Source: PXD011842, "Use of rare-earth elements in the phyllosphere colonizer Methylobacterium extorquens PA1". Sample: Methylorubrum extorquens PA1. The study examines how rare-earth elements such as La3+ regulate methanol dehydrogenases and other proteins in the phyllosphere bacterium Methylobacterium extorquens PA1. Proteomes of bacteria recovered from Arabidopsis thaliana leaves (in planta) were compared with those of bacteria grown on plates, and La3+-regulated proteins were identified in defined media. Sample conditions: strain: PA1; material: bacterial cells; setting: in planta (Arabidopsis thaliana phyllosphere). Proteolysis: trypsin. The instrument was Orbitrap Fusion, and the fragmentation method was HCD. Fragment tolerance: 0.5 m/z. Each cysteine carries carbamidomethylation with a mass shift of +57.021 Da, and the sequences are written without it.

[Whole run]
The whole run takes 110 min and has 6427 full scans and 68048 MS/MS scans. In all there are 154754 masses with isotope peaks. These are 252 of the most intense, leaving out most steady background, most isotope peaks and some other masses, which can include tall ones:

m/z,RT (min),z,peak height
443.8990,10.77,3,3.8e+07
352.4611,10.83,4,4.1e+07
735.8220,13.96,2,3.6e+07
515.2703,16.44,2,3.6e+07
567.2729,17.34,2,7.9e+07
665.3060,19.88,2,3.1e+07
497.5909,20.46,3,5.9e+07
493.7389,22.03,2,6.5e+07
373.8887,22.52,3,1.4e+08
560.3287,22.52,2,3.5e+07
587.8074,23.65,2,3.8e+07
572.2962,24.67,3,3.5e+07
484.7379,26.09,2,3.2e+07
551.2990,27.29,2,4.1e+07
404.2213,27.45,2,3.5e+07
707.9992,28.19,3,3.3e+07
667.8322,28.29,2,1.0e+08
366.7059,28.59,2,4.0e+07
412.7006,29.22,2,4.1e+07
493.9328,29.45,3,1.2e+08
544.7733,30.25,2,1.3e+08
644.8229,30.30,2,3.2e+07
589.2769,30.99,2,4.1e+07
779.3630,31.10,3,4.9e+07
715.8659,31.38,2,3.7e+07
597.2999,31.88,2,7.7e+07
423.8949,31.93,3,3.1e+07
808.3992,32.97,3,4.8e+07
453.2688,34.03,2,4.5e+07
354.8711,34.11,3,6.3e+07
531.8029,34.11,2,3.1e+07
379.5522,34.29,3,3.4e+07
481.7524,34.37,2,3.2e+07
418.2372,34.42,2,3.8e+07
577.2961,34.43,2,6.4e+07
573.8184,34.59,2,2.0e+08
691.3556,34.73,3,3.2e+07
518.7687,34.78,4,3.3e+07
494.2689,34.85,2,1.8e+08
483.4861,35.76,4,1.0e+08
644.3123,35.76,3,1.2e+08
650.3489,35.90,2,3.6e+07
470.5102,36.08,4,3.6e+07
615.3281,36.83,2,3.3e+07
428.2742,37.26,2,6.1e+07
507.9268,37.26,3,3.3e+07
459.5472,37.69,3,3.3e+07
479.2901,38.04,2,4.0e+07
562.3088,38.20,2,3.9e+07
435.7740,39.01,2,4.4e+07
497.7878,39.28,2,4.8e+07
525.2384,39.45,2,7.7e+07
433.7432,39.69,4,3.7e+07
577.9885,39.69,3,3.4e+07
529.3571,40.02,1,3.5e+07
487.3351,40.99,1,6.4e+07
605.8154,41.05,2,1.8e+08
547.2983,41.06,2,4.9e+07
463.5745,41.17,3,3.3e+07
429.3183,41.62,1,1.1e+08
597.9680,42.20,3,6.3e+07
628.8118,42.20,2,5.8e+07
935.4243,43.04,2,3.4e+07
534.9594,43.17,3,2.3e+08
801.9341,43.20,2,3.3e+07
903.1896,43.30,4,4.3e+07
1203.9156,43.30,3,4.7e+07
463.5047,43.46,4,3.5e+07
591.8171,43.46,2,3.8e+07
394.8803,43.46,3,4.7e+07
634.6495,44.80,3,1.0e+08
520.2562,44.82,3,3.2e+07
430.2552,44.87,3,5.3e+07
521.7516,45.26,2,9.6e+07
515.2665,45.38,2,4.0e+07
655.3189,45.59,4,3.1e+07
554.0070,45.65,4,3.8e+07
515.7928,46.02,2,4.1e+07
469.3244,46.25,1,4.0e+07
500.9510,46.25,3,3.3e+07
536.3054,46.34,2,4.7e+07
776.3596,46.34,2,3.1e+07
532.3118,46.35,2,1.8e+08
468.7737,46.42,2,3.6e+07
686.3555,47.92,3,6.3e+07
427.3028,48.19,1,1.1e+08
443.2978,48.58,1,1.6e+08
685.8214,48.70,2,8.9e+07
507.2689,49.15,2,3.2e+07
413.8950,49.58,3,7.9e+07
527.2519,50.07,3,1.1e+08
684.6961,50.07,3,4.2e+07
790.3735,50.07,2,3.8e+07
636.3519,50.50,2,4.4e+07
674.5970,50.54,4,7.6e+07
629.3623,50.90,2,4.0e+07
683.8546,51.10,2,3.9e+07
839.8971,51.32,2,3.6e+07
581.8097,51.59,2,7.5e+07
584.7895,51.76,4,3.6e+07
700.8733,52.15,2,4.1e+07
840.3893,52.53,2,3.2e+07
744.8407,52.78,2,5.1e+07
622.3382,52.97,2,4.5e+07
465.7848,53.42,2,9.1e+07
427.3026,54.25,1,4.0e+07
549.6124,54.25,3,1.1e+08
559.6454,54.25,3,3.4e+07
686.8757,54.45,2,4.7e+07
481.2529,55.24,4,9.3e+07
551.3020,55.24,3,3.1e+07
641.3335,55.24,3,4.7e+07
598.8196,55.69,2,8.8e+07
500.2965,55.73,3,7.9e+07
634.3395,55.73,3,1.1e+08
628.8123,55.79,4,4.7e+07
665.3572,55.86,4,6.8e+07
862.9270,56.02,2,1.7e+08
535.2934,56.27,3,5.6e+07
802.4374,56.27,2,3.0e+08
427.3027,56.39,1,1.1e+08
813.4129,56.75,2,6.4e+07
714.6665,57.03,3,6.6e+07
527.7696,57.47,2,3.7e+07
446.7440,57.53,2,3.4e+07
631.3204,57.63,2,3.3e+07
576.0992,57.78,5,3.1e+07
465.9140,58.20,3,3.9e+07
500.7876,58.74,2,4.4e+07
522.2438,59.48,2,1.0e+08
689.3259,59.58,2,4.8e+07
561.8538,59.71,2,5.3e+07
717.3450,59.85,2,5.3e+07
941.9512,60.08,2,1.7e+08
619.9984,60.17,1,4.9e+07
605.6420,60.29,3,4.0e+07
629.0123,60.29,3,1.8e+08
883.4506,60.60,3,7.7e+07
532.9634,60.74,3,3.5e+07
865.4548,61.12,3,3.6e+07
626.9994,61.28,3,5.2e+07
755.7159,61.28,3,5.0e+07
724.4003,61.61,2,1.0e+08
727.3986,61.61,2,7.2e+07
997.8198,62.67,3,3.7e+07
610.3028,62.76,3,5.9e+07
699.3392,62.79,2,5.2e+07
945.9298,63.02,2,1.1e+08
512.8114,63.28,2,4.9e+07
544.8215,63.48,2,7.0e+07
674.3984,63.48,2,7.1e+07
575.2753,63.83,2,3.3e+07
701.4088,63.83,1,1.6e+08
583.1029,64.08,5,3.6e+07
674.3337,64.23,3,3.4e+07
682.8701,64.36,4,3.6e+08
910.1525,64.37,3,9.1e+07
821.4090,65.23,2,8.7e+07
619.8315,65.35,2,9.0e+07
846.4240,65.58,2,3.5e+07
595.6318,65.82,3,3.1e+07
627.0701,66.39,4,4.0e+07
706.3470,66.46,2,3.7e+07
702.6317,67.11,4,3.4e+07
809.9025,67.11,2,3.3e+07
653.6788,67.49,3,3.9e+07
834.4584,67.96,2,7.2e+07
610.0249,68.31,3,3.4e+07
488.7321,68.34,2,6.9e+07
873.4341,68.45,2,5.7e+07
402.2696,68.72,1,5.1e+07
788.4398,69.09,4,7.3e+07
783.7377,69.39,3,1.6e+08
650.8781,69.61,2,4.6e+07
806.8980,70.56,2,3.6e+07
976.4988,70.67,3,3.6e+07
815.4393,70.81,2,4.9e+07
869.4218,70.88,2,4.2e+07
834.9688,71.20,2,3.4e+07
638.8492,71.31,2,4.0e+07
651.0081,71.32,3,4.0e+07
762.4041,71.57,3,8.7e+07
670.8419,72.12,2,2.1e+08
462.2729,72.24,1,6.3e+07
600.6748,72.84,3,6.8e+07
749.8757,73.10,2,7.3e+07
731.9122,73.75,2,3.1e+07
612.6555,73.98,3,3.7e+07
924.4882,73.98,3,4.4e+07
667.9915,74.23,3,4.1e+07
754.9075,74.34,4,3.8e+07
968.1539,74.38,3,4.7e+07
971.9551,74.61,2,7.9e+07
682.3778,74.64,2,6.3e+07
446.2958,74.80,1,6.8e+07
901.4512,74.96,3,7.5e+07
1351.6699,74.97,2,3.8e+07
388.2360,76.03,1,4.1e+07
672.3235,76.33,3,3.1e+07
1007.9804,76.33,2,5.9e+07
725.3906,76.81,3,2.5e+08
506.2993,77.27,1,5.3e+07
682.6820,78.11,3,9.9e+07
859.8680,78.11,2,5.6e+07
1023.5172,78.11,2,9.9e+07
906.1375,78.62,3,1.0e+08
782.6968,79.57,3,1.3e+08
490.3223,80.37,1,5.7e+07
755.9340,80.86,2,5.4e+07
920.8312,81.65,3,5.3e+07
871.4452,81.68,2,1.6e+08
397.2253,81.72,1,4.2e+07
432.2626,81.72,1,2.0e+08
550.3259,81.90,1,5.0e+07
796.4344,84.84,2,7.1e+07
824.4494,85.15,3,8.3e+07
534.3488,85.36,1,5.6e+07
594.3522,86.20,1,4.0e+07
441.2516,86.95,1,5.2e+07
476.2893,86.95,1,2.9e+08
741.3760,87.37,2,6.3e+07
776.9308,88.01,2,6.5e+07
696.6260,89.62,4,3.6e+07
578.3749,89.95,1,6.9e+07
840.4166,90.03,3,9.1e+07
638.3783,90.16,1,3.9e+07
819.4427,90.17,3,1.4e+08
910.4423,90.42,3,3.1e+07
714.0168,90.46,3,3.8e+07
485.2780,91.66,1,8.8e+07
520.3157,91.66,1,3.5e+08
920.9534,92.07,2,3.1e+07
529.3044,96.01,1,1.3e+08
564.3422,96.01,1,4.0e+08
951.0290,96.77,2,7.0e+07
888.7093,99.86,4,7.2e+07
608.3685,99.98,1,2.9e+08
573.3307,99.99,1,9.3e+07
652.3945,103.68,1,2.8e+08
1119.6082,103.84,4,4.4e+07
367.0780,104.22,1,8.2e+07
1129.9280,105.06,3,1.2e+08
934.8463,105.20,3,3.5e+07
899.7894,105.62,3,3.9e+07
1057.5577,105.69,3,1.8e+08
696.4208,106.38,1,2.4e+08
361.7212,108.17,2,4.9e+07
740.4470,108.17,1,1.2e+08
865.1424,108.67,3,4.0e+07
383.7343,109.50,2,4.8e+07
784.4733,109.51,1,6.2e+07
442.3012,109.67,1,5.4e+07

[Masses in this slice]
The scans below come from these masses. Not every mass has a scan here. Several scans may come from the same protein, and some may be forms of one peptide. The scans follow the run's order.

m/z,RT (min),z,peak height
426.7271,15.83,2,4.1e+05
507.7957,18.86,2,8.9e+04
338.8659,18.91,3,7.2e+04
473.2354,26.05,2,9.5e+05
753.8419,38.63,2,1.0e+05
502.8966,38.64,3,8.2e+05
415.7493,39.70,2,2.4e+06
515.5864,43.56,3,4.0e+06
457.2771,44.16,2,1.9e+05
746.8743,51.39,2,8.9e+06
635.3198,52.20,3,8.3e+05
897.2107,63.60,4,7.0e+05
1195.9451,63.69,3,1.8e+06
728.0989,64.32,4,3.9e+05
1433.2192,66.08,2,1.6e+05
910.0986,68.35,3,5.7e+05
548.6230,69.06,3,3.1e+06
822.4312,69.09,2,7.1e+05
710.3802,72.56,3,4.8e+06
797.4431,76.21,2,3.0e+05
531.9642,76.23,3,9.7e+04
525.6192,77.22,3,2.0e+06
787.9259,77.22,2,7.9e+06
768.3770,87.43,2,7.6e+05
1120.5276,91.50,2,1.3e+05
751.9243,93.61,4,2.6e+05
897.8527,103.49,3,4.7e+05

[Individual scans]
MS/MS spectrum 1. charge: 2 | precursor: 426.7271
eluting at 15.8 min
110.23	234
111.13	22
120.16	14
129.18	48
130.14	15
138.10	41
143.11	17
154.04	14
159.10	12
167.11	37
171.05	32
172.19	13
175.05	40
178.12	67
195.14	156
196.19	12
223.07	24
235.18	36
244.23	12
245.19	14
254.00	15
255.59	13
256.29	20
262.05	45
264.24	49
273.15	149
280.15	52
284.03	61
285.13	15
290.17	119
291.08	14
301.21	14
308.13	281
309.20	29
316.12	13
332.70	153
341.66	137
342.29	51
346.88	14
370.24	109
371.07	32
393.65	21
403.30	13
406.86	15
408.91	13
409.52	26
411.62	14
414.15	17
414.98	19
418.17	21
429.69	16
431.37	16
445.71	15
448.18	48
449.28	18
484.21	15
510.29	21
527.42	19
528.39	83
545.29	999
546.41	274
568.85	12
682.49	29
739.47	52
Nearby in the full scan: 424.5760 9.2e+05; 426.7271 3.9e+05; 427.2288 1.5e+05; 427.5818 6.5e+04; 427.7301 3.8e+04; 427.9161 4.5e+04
Peak assignments: 110.23 = immonium H, 171.05 = b2, 175.05 = y1, 262.05 = y2, 273.15 = y4^2+, 280.15 = a3, 290.17 = b3-18, 308.13 = b3, 332.70 = y5-18^2+, 341.66 = y5^2+, 370.24 = y6^2+, 448.18 = y3, 449.28 = y3 isotope, 545.29 = y4, 546.41 = y4 isotope, 739.47 = y6
Ranked matches: {"IGHPWSR": 0.99}

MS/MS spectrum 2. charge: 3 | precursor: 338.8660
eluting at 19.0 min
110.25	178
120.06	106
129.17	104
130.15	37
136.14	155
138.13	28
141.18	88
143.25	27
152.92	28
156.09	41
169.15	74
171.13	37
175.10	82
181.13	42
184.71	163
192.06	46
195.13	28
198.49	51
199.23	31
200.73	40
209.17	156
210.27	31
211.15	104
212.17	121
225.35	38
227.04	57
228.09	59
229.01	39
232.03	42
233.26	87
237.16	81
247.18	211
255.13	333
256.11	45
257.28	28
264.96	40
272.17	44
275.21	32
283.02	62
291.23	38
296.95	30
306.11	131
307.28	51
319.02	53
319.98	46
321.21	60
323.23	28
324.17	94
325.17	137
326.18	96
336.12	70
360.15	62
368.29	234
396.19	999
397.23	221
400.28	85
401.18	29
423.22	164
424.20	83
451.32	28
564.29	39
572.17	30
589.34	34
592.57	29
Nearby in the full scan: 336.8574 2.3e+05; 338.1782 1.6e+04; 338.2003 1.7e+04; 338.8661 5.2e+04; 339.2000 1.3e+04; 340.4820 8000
Peak assignments: 211.15 = b2-17, 212.17 = y4^2+, 228.09 = b2, 237.16 = y2-18, 247.18 = b5^2+, 255.13 = y2, 325.17 = b3, 326.18 = y3, 396.19 = b4, 397.23 = b4 isotope, 423.22 = y4
Ranked matches: {"ARPAPVPAHV": 0.99}

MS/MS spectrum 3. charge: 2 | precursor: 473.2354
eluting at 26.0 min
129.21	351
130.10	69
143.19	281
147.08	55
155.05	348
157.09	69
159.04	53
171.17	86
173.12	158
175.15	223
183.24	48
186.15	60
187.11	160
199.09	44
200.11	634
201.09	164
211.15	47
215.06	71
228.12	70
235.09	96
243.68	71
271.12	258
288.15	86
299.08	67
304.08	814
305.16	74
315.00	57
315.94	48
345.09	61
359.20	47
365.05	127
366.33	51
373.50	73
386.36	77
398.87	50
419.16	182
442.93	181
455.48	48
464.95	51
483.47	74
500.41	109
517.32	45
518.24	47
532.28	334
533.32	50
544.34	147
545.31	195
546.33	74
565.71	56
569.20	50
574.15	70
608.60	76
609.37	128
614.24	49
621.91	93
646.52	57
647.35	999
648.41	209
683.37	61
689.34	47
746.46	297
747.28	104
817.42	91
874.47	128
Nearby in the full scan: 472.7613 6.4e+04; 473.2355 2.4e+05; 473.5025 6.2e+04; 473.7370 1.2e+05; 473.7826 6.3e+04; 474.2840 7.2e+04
Peak assignments: 129.21 = b2, 157.09 = y1-18, 175.15 = y1, 200.11 = b3, 299.08 = b4, 304.08 = y2, 419.16 = y3, 532.28 = y4, 533.32 = y4 isotope, 647.35 = y5, 648.41 = y5 isotope, 746.46 = y6, 747.28 = y6 isotope, 817.42 = y7, 874.47 = y8
Ranked matches: {"AGAVDLDER": 0.99}

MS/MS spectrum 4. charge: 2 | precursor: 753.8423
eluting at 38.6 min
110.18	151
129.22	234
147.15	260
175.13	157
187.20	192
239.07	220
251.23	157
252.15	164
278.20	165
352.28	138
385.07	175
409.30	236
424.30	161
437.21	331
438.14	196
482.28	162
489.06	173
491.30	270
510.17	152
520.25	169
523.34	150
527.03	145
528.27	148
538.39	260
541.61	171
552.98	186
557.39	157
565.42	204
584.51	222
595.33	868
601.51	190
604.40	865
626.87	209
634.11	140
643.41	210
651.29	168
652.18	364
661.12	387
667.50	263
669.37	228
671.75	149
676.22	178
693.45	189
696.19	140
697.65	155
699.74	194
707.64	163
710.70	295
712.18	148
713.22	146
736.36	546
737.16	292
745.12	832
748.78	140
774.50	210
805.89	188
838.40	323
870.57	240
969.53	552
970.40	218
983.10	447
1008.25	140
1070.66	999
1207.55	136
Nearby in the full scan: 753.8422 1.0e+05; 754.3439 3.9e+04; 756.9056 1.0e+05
Peak assignments: 110.18 = immonium H, 129.22 = y1-18, 147.15 = y1, 187.20 = b2, 278.20 = y2, 409.30 = a4, 437.21 = b4, 491.30 = y5, 520.25 = b5-18, 538.39 = b5, 595.33 = y11-18^2+, 604.40 = y11^2+, 651.29 = b6-18, 661.12 = y12^2+, 669.37 = b6, 745.12 = prec-18^2+, 838.40 = y8, 969.53 = y9, 970.40 = y9 isotope, 1070.66 = y10, 1207.55 = y11
Ranked matches: {"GELHTMSMEGGVMK": 0.99}

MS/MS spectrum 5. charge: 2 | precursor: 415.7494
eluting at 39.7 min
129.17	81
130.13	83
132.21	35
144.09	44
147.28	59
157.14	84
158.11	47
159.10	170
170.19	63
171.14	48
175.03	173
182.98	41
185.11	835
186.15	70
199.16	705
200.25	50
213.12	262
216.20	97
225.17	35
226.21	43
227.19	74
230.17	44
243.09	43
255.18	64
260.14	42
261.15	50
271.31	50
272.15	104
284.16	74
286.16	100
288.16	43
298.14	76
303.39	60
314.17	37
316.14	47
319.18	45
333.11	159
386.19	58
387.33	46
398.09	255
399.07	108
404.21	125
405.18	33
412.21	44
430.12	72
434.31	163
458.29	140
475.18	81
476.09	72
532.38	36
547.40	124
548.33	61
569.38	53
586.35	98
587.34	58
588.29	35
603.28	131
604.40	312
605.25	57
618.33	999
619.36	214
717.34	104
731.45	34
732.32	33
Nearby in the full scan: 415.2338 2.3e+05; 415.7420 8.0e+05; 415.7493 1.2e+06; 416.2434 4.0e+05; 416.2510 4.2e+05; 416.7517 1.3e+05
Peak assignments: 157.14 = y1-18, 175.03 = y1, 185.11 = a2, 213.12 = b2, 284.16 = b3, 286.16 = y2-17, 434.31 = y3, 547.40 = y4, 618.33 = y5, 619.36 = y5 isotope, 731.45 = y6
Ranked matches: {"VIALMQR": 0.95}

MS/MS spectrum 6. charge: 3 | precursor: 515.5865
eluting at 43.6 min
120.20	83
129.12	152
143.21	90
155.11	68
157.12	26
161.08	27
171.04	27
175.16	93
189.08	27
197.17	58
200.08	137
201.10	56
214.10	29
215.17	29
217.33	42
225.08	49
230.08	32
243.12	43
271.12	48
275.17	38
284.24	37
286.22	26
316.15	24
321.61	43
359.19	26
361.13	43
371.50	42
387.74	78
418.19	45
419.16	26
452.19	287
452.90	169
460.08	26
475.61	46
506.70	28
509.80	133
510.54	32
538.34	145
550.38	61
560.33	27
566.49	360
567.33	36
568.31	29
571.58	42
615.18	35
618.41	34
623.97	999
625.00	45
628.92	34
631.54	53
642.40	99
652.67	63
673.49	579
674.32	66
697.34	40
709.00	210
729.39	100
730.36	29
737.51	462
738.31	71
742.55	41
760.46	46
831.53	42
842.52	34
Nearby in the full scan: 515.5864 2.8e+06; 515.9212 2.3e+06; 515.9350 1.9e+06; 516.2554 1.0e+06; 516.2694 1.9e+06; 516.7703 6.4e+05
Compared with scan 3, the neutral mass is about 599.28 Da heavier. The peaks in common include scan 3's b2, b3 and y1.
Peak assignments: 129.12 = b2, 175.16 = y1, 200.08 = b3, 361.13 = y2, 418.19 = y3, 452.19 = y7^2+, 566.49 = y9^2+, 618.41 = y5, 623.97 = y10^2+, 642.40 = b7, 673.49 = y11^2+, 709.00 = y12^2+, 737.51 = y13^2+
Ranked matches: {"AGAVDLDERAEGWR": 0.99}

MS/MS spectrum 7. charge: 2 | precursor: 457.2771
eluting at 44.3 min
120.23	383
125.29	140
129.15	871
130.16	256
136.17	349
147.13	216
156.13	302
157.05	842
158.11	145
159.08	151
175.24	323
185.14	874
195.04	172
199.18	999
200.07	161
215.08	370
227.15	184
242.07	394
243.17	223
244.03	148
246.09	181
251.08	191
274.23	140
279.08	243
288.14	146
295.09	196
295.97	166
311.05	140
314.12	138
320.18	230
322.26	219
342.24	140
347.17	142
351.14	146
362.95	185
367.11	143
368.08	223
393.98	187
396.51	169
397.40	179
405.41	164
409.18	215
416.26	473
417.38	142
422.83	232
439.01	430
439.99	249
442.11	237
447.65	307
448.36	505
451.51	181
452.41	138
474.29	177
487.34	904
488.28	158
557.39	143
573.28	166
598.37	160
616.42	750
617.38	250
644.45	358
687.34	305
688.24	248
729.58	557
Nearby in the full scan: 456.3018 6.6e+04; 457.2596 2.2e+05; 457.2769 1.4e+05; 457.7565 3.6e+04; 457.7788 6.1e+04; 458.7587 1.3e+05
Peak assignments: 157.05 = a2 or y1-18, 175.24 = y1, 185.14 = b2, 246.09 = y2, 342.24 = y3-17, 416.26 = y4, 417.38 = y4 isotope, 448.36 = prec-18^2+, 487.34 = y5, 488.28 = y5 isotope, 598.37 = y6-18, 616.42 = y6, 617.38 = y6 isotope, 729.58 = y7
Ranked matches: {"ALIEAGLAR": 0.99}

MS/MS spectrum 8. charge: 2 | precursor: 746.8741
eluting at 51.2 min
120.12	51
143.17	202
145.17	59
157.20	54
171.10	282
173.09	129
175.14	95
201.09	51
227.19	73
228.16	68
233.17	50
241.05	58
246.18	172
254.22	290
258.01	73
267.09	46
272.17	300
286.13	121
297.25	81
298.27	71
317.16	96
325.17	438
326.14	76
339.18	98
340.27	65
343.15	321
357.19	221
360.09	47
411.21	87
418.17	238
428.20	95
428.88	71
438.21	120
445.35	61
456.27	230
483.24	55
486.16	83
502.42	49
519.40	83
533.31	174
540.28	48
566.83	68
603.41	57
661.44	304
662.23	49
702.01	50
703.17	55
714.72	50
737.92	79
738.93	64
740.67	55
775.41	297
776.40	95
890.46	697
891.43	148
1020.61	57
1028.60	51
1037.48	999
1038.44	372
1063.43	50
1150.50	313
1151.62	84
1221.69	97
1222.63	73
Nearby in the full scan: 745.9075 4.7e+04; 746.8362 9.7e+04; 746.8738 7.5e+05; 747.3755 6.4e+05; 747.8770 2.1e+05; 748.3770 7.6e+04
Peak assignments: 120.12 = immonium F, 143.17 = a2, 157.20 = y1-18, 171.10 = b2, 175.14 = y1, 246.18 = y2, 254.22 = b3-18, 272.17 = b3, 317.16 = y3, 325.17 = b4-18, 343.15 = b4, 418.17 = y4, 428.20 = a5, 438.21 = b5-18, 456.27 = b5, 519.40 = y9^2+, 533.31 = y5, 566.83 = y10-18^2+, 603.41 = b6, 661.44 = y6, 737.92 = prec-18^2+, 775.41 = y7, 776.40 = y7 isotope, 890.46 = y8, 891.43 = y8 isotope, 1037.48 = y9, 1038.44 = y9 isotope, 1150.50 = y10, 1151.62 = y10 isotope, 1221.69 = y11, 1222.63 = y11 isotope
Ranked matches: {"AVTALFDNQDTAAR": 0.99}

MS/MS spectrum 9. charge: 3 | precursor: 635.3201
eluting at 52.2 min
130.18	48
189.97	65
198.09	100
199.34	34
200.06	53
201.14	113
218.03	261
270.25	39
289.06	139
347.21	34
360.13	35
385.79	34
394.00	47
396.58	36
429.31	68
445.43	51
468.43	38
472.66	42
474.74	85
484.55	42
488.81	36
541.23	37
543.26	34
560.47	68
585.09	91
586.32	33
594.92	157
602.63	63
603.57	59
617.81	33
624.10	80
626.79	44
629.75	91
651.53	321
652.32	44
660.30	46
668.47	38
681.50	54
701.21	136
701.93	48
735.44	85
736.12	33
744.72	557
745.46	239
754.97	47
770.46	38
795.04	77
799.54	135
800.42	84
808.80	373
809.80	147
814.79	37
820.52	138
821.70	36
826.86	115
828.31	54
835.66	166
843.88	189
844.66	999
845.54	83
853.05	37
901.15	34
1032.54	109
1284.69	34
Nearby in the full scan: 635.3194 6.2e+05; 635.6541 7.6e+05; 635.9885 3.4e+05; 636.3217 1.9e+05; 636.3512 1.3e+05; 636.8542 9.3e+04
Peak assignments: 189.97 = a2, 200.06 = b2-18, 218.03 = b2, 270.25 = y2-18, 289.06 = b3, 468.43 = y8^2+, 541.23 = y5-18, 594.92 = y10^2+, 629.75 = prec-18^3+, 651.53 = y11^2+, 701.21 = y12^2+, 735.44 = y13-18^2+, 744.72 = y13^2+, 799.54 = y14-18^2+, 808.80 = b15^2+ or y14^2+, 820.52 = y7, 821.70 = y7 isotope, 843.88 = y15^2+, 1032.54 = y9, 1284.69 = y11-17
Ranked matches: {"GCAQSVLRPDFNEAAIR": 0.99}

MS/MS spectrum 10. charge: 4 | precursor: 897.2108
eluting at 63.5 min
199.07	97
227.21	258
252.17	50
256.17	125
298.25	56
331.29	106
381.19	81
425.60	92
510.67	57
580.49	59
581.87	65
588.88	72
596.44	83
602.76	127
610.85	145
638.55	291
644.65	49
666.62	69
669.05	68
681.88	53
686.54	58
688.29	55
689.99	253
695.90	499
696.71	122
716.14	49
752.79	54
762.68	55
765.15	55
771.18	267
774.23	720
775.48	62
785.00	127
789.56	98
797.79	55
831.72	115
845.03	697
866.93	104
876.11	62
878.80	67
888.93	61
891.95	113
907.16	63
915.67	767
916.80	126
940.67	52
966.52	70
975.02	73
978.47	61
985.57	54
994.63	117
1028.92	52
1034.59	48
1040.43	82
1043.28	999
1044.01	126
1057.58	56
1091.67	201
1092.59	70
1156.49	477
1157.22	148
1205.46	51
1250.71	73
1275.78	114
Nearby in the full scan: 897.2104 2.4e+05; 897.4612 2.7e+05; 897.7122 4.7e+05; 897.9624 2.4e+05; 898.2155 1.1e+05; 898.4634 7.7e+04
Peak assignments: 331.29 = b4, 610.85 = y18^3+, 638.55 = b14^2+ or y19-18^3+, 644.65 = y19^3+, 695.90 = y21^3+, 771.18 = y23^3+, 774.23 = y15^2+, 831.72 = y16^2+, 866.93 = y17^2+, 915.67 = y18^2+, 994.63 = y20^2+, 1043.28 = y21^2+, 1091.67 = b12, 1092.59 = b12 isotope, 1156.49 = y23^2+, 1275.78 = b14
Ranked matches: {"ATGTPSPVPDPALAPEPGTPADPTASPPTRRPPGEIA": 0.90}

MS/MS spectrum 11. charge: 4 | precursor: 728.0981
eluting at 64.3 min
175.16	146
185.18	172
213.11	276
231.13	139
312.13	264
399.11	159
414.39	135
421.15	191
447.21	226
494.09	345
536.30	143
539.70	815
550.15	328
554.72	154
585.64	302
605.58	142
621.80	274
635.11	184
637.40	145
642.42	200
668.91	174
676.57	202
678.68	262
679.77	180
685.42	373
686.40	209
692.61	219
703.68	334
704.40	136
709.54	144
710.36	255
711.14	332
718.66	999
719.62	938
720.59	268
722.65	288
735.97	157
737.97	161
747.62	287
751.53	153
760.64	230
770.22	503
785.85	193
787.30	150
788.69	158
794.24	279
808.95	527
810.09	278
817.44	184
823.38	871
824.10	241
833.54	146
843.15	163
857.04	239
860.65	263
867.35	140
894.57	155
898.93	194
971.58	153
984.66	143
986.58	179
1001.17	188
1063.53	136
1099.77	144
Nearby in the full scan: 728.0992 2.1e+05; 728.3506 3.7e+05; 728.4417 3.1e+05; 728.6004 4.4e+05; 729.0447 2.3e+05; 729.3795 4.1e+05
Peak assignments: 175.16 = y1, 213.11 = b2-18, 231.13 = b2, 312.13 = b3-18, 494.09 = y8^2+, 539.70 = y14^3+, 550.15 = y9^2+, 585.64 = y4 or y10^2+, 642.42 = y5, 760.64 = y13^2+, 770.22 = y6, 808.95 = y14^2+, 823.38 = y22^3+, 986.58 = y8
Ranked matches: {"ETVLPEHDTGTLPDYAALSEQGHSWR": 0.99}

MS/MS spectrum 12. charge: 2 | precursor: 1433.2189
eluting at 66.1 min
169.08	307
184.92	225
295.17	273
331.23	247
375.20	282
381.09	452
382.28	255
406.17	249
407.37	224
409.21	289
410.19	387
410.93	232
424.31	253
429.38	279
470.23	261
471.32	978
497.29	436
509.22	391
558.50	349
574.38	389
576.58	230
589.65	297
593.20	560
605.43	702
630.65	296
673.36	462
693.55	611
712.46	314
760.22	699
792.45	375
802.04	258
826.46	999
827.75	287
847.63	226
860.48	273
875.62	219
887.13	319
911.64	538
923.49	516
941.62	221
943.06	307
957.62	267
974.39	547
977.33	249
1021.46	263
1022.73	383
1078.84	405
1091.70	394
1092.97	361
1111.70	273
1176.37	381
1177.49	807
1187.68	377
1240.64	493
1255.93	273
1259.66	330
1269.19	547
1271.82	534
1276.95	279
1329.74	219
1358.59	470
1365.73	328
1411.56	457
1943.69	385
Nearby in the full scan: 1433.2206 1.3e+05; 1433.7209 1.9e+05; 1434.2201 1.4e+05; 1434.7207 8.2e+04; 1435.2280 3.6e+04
Peak assignments: 331.23 = b4, 410.19 = b5-18, 470.23 = y4, 497.29 = b6-18, 826.46 = y8, 923.49 = b10, 941.62 = y9, 1091.70 = b12, 1176.37 = y24^2+
Ranked matches: {"ATGTPSPVPDPALAPEPGTPADPTASPPTR": 0.60, "something else": 0.40}

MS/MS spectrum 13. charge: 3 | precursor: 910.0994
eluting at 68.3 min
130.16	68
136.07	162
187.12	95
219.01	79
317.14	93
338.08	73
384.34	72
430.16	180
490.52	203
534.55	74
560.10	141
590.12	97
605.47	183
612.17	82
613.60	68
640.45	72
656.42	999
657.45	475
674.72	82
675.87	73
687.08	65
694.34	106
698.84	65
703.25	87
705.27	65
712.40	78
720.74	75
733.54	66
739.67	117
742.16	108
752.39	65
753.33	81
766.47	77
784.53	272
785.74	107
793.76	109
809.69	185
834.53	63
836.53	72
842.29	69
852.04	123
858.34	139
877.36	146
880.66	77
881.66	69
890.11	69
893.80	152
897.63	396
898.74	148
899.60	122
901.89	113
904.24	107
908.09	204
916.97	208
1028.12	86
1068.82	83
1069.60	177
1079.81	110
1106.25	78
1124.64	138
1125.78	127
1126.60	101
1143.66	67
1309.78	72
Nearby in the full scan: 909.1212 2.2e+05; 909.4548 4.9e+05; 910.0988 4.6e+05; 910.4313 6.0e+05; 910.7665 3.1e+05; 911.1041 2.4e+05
Peak assignments: 136.07 = immonium Y, 187.12 = a2, 317.14 = y3, 430.16 = y4, 656.42 = y6, 657.45 = y6 isotope, 712.40 = b14-18^2+, 766.47 = y7-18, 784.53 = y7, 897.63 = y8, 898.74 = y8 isotope, 904.24 = prec-18^3+, 1028.12 = b19-18^2+, 1124.64 = y10
Ranked matches: {"DVPEGHICCGSAGTYNILQPEIAAR": 0.90}

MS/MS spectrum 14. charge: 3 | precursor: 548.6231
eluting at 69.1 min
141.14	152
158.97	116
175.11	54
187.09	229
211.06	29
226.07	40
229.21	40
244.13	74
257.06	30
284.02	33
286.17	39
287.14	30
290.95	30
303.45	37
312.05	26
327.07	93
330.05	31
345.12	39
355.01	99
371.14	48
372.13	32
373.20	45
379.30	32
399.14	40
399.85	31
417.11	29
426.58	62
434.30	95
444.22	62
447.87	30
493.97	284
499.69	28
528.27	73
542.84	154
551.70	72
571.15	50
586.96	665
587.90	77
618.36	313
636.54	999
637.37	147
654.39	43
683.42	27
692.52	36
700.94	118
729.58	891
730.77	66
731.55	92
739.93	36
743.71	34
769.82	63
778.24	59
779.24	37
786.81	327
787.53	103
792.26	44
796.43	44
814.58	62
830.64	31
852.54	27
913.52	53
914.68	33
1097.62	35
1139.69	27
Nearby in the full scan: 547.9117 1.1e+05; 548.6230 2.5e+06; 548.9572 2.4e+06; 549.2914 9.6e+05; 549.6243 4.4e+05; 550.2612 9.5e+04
Against scan 5, this peptide measures about 813.36 Da heavier. The peaks in common include scan 5's y1, y3, y5 and y6. Shifted by that mass: scan 5's b3 to 1097.62 (b11 here).
Peak assignments: 158.97 = a2, 175.11 = y1, 187.09 = b2, 226.07 = b3-18, 244.13 = b3, 286.17 = y2-17, 355.01 = b4-18, 373.20 = b4, 434.30 = y3, 444.22 = a5, 493.97 = y8^2+, 586.96 = y10^2+, 618.36 = y5, 636.54 = y11^2+, 700.94 = y12^2+, 729.58 = y13^2+, 731.55 = y6, 786.81 = y14^2+, 796.43 = b8-18, 830.64 = y7, 913.52 = b9, 914.68 = b9 isotope, 1097.62 = b11
Ranked matches: {"ADGEVADRVIALMQR": 0.99}

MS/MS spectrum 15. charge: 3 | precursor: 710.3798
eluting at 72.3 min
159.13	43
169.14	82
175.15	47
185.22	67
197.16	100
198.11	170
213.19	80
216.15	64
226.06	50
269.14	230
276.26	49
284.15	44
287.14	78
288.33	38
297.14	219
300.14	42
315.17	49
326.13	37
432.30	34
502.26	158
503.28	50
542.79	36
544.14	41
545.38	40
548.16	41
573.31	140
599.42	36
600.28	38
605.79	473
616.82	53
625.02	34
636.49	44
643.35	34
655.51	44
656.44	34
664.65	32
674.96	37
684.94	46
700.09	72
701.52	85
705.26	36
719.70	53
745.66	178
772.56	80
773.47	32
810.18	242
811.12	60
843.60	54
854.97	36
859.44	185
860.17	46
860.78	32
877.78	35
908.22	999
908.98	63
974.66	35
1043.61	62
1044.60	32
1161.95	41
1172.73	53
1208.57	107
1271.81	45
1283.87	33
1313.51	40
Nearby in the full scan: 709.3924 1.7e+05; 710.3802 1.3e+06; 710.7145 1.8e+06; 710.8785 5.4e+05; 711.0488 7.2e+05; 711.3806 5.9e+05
Peak assignments: 175.15 = y1, 198.11 = b3-18, 216.15 = b3, 276.26 = y2, 297.14 = b4-18, 315.17 = b4, 502.26 = y4, 503.28 = y4 isotope, 573.31 = y5, 605.79 = y17^3+, 636.49 = y12^2+, 701.52 = y6, 745.66 = y14^2+, 772.56 = y7, 773.47 = y7 isotope, 810.18 = y15^2+, 843.60 = y8, 859.44 = y16^2+, 908.22 = y17^2+, 1043.61 = y10, 1044.60 = y10 isotope, 1172.73 = y11, 1271.81 = y12
Ranked matches: {"AGSVPVEFAVESLAAKAPETR": 0.99}

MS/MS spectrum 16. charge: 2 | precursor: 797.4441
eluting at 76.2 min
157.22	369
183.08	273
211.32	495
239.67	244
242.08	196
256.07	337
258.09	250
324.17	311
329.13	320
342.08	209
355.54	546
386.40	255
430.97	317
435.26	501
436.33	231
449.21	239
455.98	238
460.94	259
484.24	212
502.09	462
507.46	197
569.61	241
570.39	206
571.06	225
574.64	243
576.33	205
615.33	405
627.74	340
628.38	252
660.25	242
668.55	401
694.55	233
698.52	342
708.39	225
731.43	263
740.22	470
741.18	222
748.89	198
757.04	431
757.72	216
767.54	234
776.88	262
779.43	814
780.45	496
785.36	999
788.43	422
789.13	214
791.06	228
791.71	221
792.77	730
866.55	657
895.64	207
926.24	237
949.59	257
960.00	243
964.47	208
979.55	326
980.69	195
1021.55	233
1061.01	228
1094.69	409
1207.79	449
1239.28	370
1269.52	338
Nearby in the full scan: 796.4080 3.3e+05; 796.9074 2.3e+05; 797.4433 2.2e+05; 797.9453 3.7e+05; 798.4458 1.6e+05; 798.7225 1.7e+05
Peak assignments: 157.22 = a2, 256.07 = b3, 386.40 = y3, 615.33 = b6, 698.52 = y6, 788.43 = prec-18^2+, 866.55 = y8, 949.59 = b10-18, 979.55 = y9, 980.69 = y9 isotope, 1094.69 = y10, 1207.79 = y11
Ranked matches: {"LAAMLDLAPAQLPNR": 0.99}

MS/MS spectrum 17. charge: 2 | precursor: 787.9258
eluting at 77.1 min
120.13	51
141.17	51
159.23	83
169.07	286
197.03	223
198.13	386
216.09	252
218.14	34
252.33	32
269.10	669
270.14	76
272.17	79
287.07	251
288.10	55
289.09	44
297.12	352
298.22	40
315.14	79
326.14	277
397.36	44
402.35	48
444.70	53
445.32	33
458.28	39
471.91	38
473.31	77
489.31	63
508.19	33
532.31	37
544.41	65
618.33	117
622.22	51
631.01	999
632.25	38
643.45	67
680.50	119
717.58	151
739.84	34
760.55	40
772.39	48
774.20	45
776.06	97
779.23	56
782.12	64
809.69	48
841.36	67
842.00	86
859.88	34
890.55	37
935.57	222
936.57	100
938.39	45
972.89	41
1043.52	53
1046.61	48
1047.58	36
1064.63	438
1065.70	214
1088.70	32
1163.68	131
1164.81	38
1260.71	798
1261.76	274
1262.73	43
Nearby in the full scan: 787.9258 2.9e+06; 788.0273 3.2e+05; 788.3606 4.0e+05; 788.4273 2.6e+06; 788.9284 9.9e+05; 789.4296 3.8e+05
Against scan 15, this peptide measures about 554.28 Da lighter. The peaks in common include that scan's b3 and b4. Shifted by that mass, divided by the ion's charge: scan 15's y7 to 218.14 (y2 here), y10 to 489.31 (y5 here), y11 to 618.33 (y6 here), y12 to 717.58 (y7 here), y17^2+ to 631.01 (y12^2+ here).
Peak assignments: 120.13 = immonium F, 198.13 = b3-18, 216.09 = b3, 218.14 = y2, 272.17 = y3-17, 287.07 = a4, 297.12 = b4-18, 315.14 = b4, 402.35 = y4, 489.31 = y5, 618.33 = y6, 631.01 = y12^2+, 680.50 = y13^2+, 717.58 = y7, 935.57 = y9, 936.57 = y9 isotope, 1046.61 = y10-18, 1064.63 = y10, 1065.70 = y10 isotope, 1163.68 = y11, 1164.81 = y11 isotope, 1260.71 = y12, 1261.76 = y12 isotope
Ranked matches: {"AGSVPVEFAVESLAAK": 0.99}

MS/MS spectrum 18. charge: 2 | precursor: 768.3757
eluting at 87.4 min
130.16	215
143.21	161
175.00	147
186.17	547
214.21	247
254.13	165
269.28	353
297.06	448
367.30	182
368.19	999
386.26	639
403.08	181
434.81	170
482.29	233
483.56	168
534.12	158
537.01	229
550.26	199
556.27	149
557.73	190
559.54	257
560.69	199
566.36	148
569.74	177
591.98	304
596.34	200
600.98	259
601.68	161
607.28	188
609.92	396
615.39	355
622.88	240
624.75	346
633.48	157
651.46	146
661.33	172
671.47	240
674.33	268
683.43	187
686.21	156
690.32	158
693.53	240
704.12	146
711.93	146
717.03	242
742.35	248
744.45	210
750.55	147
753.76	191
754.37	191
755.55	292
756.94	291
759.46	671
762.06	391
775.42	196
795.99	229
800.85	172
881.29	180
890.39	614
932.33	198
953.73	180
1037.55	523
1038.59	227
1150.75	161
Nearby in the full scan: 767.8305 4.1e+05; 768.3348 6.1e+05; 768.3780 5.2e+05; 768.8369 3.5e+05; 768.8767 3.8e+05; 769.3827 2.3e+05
Against scan 8, the neutral mass is about 43.00 Da heavier. Recurring here: that scan's y1, y6, y7, y8, y9 and y10. Moved by the same mass: that scan's b2 to 214.21, b4 to 386.26.
Peak assignments: 175.00 = y1, 186.17 = a2, 214.21 = b2, 368.19 = b4-18, 386.26 = b4, 661.33 = y6, 759.46 = prec-18^2+, 775.42 = y7, 890.39 = y8, 1037.55 = y9, 1038.59 = y9 isotope, 1150.75 = y10
Ranked matches: {"[+43.0058]-AVTALFDNQDTAAR": 0.80, "something else": 0.20}

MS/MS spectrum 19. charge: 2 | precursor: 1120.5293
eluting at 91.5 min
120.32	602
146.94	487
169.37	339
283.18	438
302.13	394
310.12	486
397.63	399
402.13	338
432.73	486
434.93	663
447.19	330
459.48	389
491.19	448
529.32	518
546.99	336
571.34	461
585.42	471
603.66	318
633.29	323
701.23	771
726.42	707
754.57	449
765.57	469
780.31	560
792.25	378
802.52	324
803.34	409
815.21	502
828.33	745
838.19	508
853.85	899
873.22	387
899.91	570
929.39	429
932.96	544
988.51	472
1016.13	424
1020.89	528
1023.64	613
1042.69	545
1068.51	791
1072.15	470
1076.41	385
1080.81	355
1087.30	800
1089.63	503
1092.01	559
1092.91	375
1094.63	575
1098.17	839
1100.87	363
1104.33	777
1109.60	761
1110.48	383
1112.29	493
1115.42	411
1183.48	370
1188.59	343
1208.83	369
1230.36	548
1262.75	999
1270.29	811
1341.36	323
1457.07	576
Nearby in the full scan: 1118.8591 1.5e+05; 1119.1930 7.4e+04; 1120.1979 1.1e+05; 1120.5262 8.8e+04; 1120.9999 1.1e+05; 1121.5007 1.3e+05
Peak assignments: no assignments
Ranked matches: no reliable match

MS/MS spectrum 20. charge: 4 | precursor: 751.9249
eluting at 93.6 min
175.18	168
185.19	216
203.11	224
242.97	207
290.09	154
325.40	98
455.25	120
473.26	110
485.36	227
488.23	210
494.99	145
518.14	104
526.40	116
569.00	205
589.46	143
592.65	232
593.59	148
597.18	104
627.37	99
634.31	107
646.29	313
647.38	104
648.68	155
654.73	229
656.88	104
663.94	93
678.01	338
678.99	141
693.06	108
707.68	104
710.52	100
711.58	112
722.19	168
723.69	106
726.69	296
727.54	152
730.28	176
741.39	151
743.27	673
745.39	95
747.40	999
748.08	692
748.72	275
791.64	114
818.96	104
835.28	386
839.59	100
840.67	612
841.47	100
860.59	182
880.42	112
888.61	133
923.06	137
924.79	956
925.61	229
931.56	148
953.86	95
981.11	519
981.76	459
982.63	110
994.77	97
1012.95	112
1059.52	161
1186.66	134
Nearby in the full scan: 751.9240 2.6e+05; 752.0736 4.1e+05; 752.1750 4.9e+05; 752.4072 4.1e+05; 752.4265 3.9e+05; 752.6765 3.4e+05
Peak assignments: 175.18 = y1, 185.19 = a2, 290.09 = y2, 518.14 = y4, 526.40 = b5, 569.00 = b11^2+, 589.46 = y5, 646.29 = y6, 647.38 = y6 isotope, 678.01 = b13^2+, 726.69 = b14^2+, 747.40 = y7, 840.67 = b16^2+, 860.59 = y8, 924.79 = b18^2+, 931.56 = y9, 981.11 = b19^2+
Ranked matches: {"LVAELKDKAPAFAPIDPALIALTGAVEDR": 0.98}

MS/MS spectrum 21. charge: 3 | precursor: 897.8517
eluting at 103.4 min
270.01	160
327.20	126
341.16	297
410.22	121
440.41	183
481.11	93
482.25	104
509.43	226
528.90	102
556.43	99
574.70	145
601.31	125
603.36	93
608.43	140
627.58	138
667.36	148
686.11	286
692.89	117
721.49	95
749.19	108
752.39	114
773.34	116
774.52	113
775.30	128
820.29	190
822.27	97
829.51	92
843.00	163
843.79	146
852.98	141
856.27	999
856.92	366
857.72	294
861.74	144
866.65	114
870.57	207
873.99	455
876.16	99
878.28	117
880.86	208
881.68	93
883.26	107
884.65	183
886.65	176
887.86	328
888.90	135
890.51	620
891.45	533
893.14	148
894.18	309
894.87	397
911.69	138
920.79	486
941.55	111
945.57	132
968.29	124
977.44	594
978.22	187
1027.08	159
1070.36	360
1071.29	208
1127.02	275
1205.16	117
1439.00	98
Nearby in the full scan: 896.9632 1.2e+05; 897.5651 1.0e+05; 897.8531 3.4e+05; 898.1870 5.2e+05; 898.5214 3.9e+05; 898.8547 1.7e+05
Peak assignments: 327.20 = y3-18, 341.16 = b4, 440.41 = b5, 601.31 = y6, 721.49 = b8-18, 773.34 = y8, 856.27 = y18^2+, 873.99 = b18^2+, 920.79 = y19^2+, 945.57 = y10, 977.44 = y20^2+, 1070.36 = y22^2+, 1127.02 = y23^2+, 1205.16 = y25^2+
Ranked matches: {"VALGVLSVLEPAQLATAIATGDKGAVAR": 0.90}

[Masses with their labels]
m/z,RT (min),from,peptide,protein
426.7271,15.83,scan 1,IGHPWSR,Copper chaperone PCu(A)C (A0AAX3WM57)
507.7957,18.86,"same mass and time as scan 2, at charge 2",ARPAPVPAHV,Glycolate oxidase iron-sulfur subunit (A0AAX3WA44)
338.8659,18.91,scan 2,ARPAPVPAHV,Glycolate oxidase iron-sulfur subunit (A0AAX3WA44)
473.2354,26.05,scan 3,AGAVDLDER,General stress protein 17M-like domain-containing protein (A0AAX3WH18)
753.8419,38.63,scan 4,GELHTMSMEGGVMK,Copper chaperone PCu(A)C (A0AAX3WM57)
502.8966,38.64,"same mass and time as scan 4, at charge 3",GELHTMSMEGGVMK,Copper chaperone PCu(A)C (A0AAX3WM57)
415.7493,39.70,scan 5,VIALMQR,General stress protein 17M-like domain-containing protein (A0AAX3WH18)
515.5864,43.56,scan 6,AGAVDLDERAEGWR,General stress protein 17M-like domain-containing protein (A0AAX3WH18)
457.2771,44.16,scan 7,ALIEAGLAR,UV damage endonuclease UvsE (A0AAX3WJN6)
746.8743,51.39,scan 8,AVTALFDNQDTAAR,General stress protein 17M-like domain-containing protein (A0AAX3WH18)
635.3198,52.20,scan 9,GCAQSVLRPDFNEAAIR,Glycolate oxidase iron-sulfur subunit (A0AAX3WA44)
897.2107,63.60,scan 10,ATGTPSPVPDPALAPEPGTPADPTASPPTRRPPGEIA,General stress protein 17M-like domain-containing protein (A0AAX3WH18)
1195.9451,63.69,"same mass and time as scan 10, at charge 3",ATGTPSPVPDPALAPEPGTPADPTASPPTRRPPGEIA,General stress protein 17M-like domain-containing protein (A0AAX3WH18)
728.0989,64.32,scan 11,ETVLPEHDTGTLPDYAALSEQGHSWR,UV damage endonuclease UvsE (A0AAX3WJN6)
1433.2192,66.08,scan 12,ATGTPSPVPDPALAPEPGTPADPTASPPTR (uncertain),"General stress protein 17M-like domain-containing protein (A0AAX3WH18), if the peptide is right"
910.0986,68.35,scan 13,DVPEGHICCGSAGTYNILQPEIAAR,Glycolate oxidase iron-sulfur subunit (A0AAX3WA44)
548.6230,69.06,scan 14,ADGEVADRVIALMQR,General stress protein 17M-like domain-containing protein (A0AAX3WH18)
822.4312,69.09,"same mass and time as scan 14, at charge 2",ADGEVADRVIALMQR,General stress protein 17M-like domain-containing protein (A0AAX3WH18)
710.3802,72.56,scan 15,AGSVPVEFAVESLAAKAPETR,Copper chaperone PCu(A)C (A0AAX3WM57)
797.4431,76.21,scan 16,LAAMLDLAPAQLPNR,Glycolate oxidase iron-sulfur subunit (A0AAX3WA44)
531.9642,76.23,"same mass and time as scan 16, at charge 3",LAAMLDLAPAQLPNR,Glycolate oxidase iron-sulfur subunit (A0AAX3WA44)
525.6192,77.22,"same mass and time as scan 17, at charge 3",AGSVPVEFAVESLAAK,Copper chaperone PCu(A)C (A0AAX3WM57)
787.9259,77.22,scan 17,AGSVPVEFAVESLAAK,Copper chaperone PCu(A)C (A0AAX3WM57)
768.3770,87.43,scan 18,[+43.0058]-AVTALFDNQDTAAR (uncertain),"General stress protein 17M-like domain-containing protein (A0AAX3WH18), if the peptide is right"
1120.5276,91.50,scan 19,unlabelled,-
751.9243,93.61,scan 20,LVAELKDKAPAFAPIDPALIALTGAVEDR,ruvA
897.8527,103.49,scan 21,VALGVLSVLEPAQLATAIATGDKGAVAR,ruvA

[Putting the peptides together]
- Scans 1, 4, 15 and 17: 4 peptides of Copper chaperone PCu(A)C (KEC54_08055, A0AAX3WM57, Methylorubrum extorquens). These scans cover residues 33-39, 75-88 and 137-157 of its 174 residues.
- Scans 2, 9, 13 and 16: 4 peptides of Glycolate oxidase iron-sulfur subunit (KEC54_17440, A0AAX3WA44, Methylorubrum extorquens). These scans cover residues 157-171, 213-229, 372-396 and 456-465 of its 465 residues.
- Scans 3, 5, 6, 8, 10 and 14: 6 peptides of General stress protein 17M-like domain-containing protein (KEC54_04070, A0AAX3WH18, Methylorubrum extorquens). These scans cover residues 5-18, 160-188 and 202-238 of its 238 residues. Scans 12 and 18 may belong here too.
- Scans 7 and 11: 2 peptides of UV damage endonuclease UvsE (KEC54_08860, A0AAX3WJN6, Methylorubrum extorquens). These scans cover residues 121-129 and 285-310 of its 364 residues.
- Scans 20 and 21: 2 peptides of Holliday junction branch migration complex subunit RuvA (ruvA, A9W1B3, Methylorubrum extorquens). These scans cover residues 85-112 and 124-152 of its 208 residues.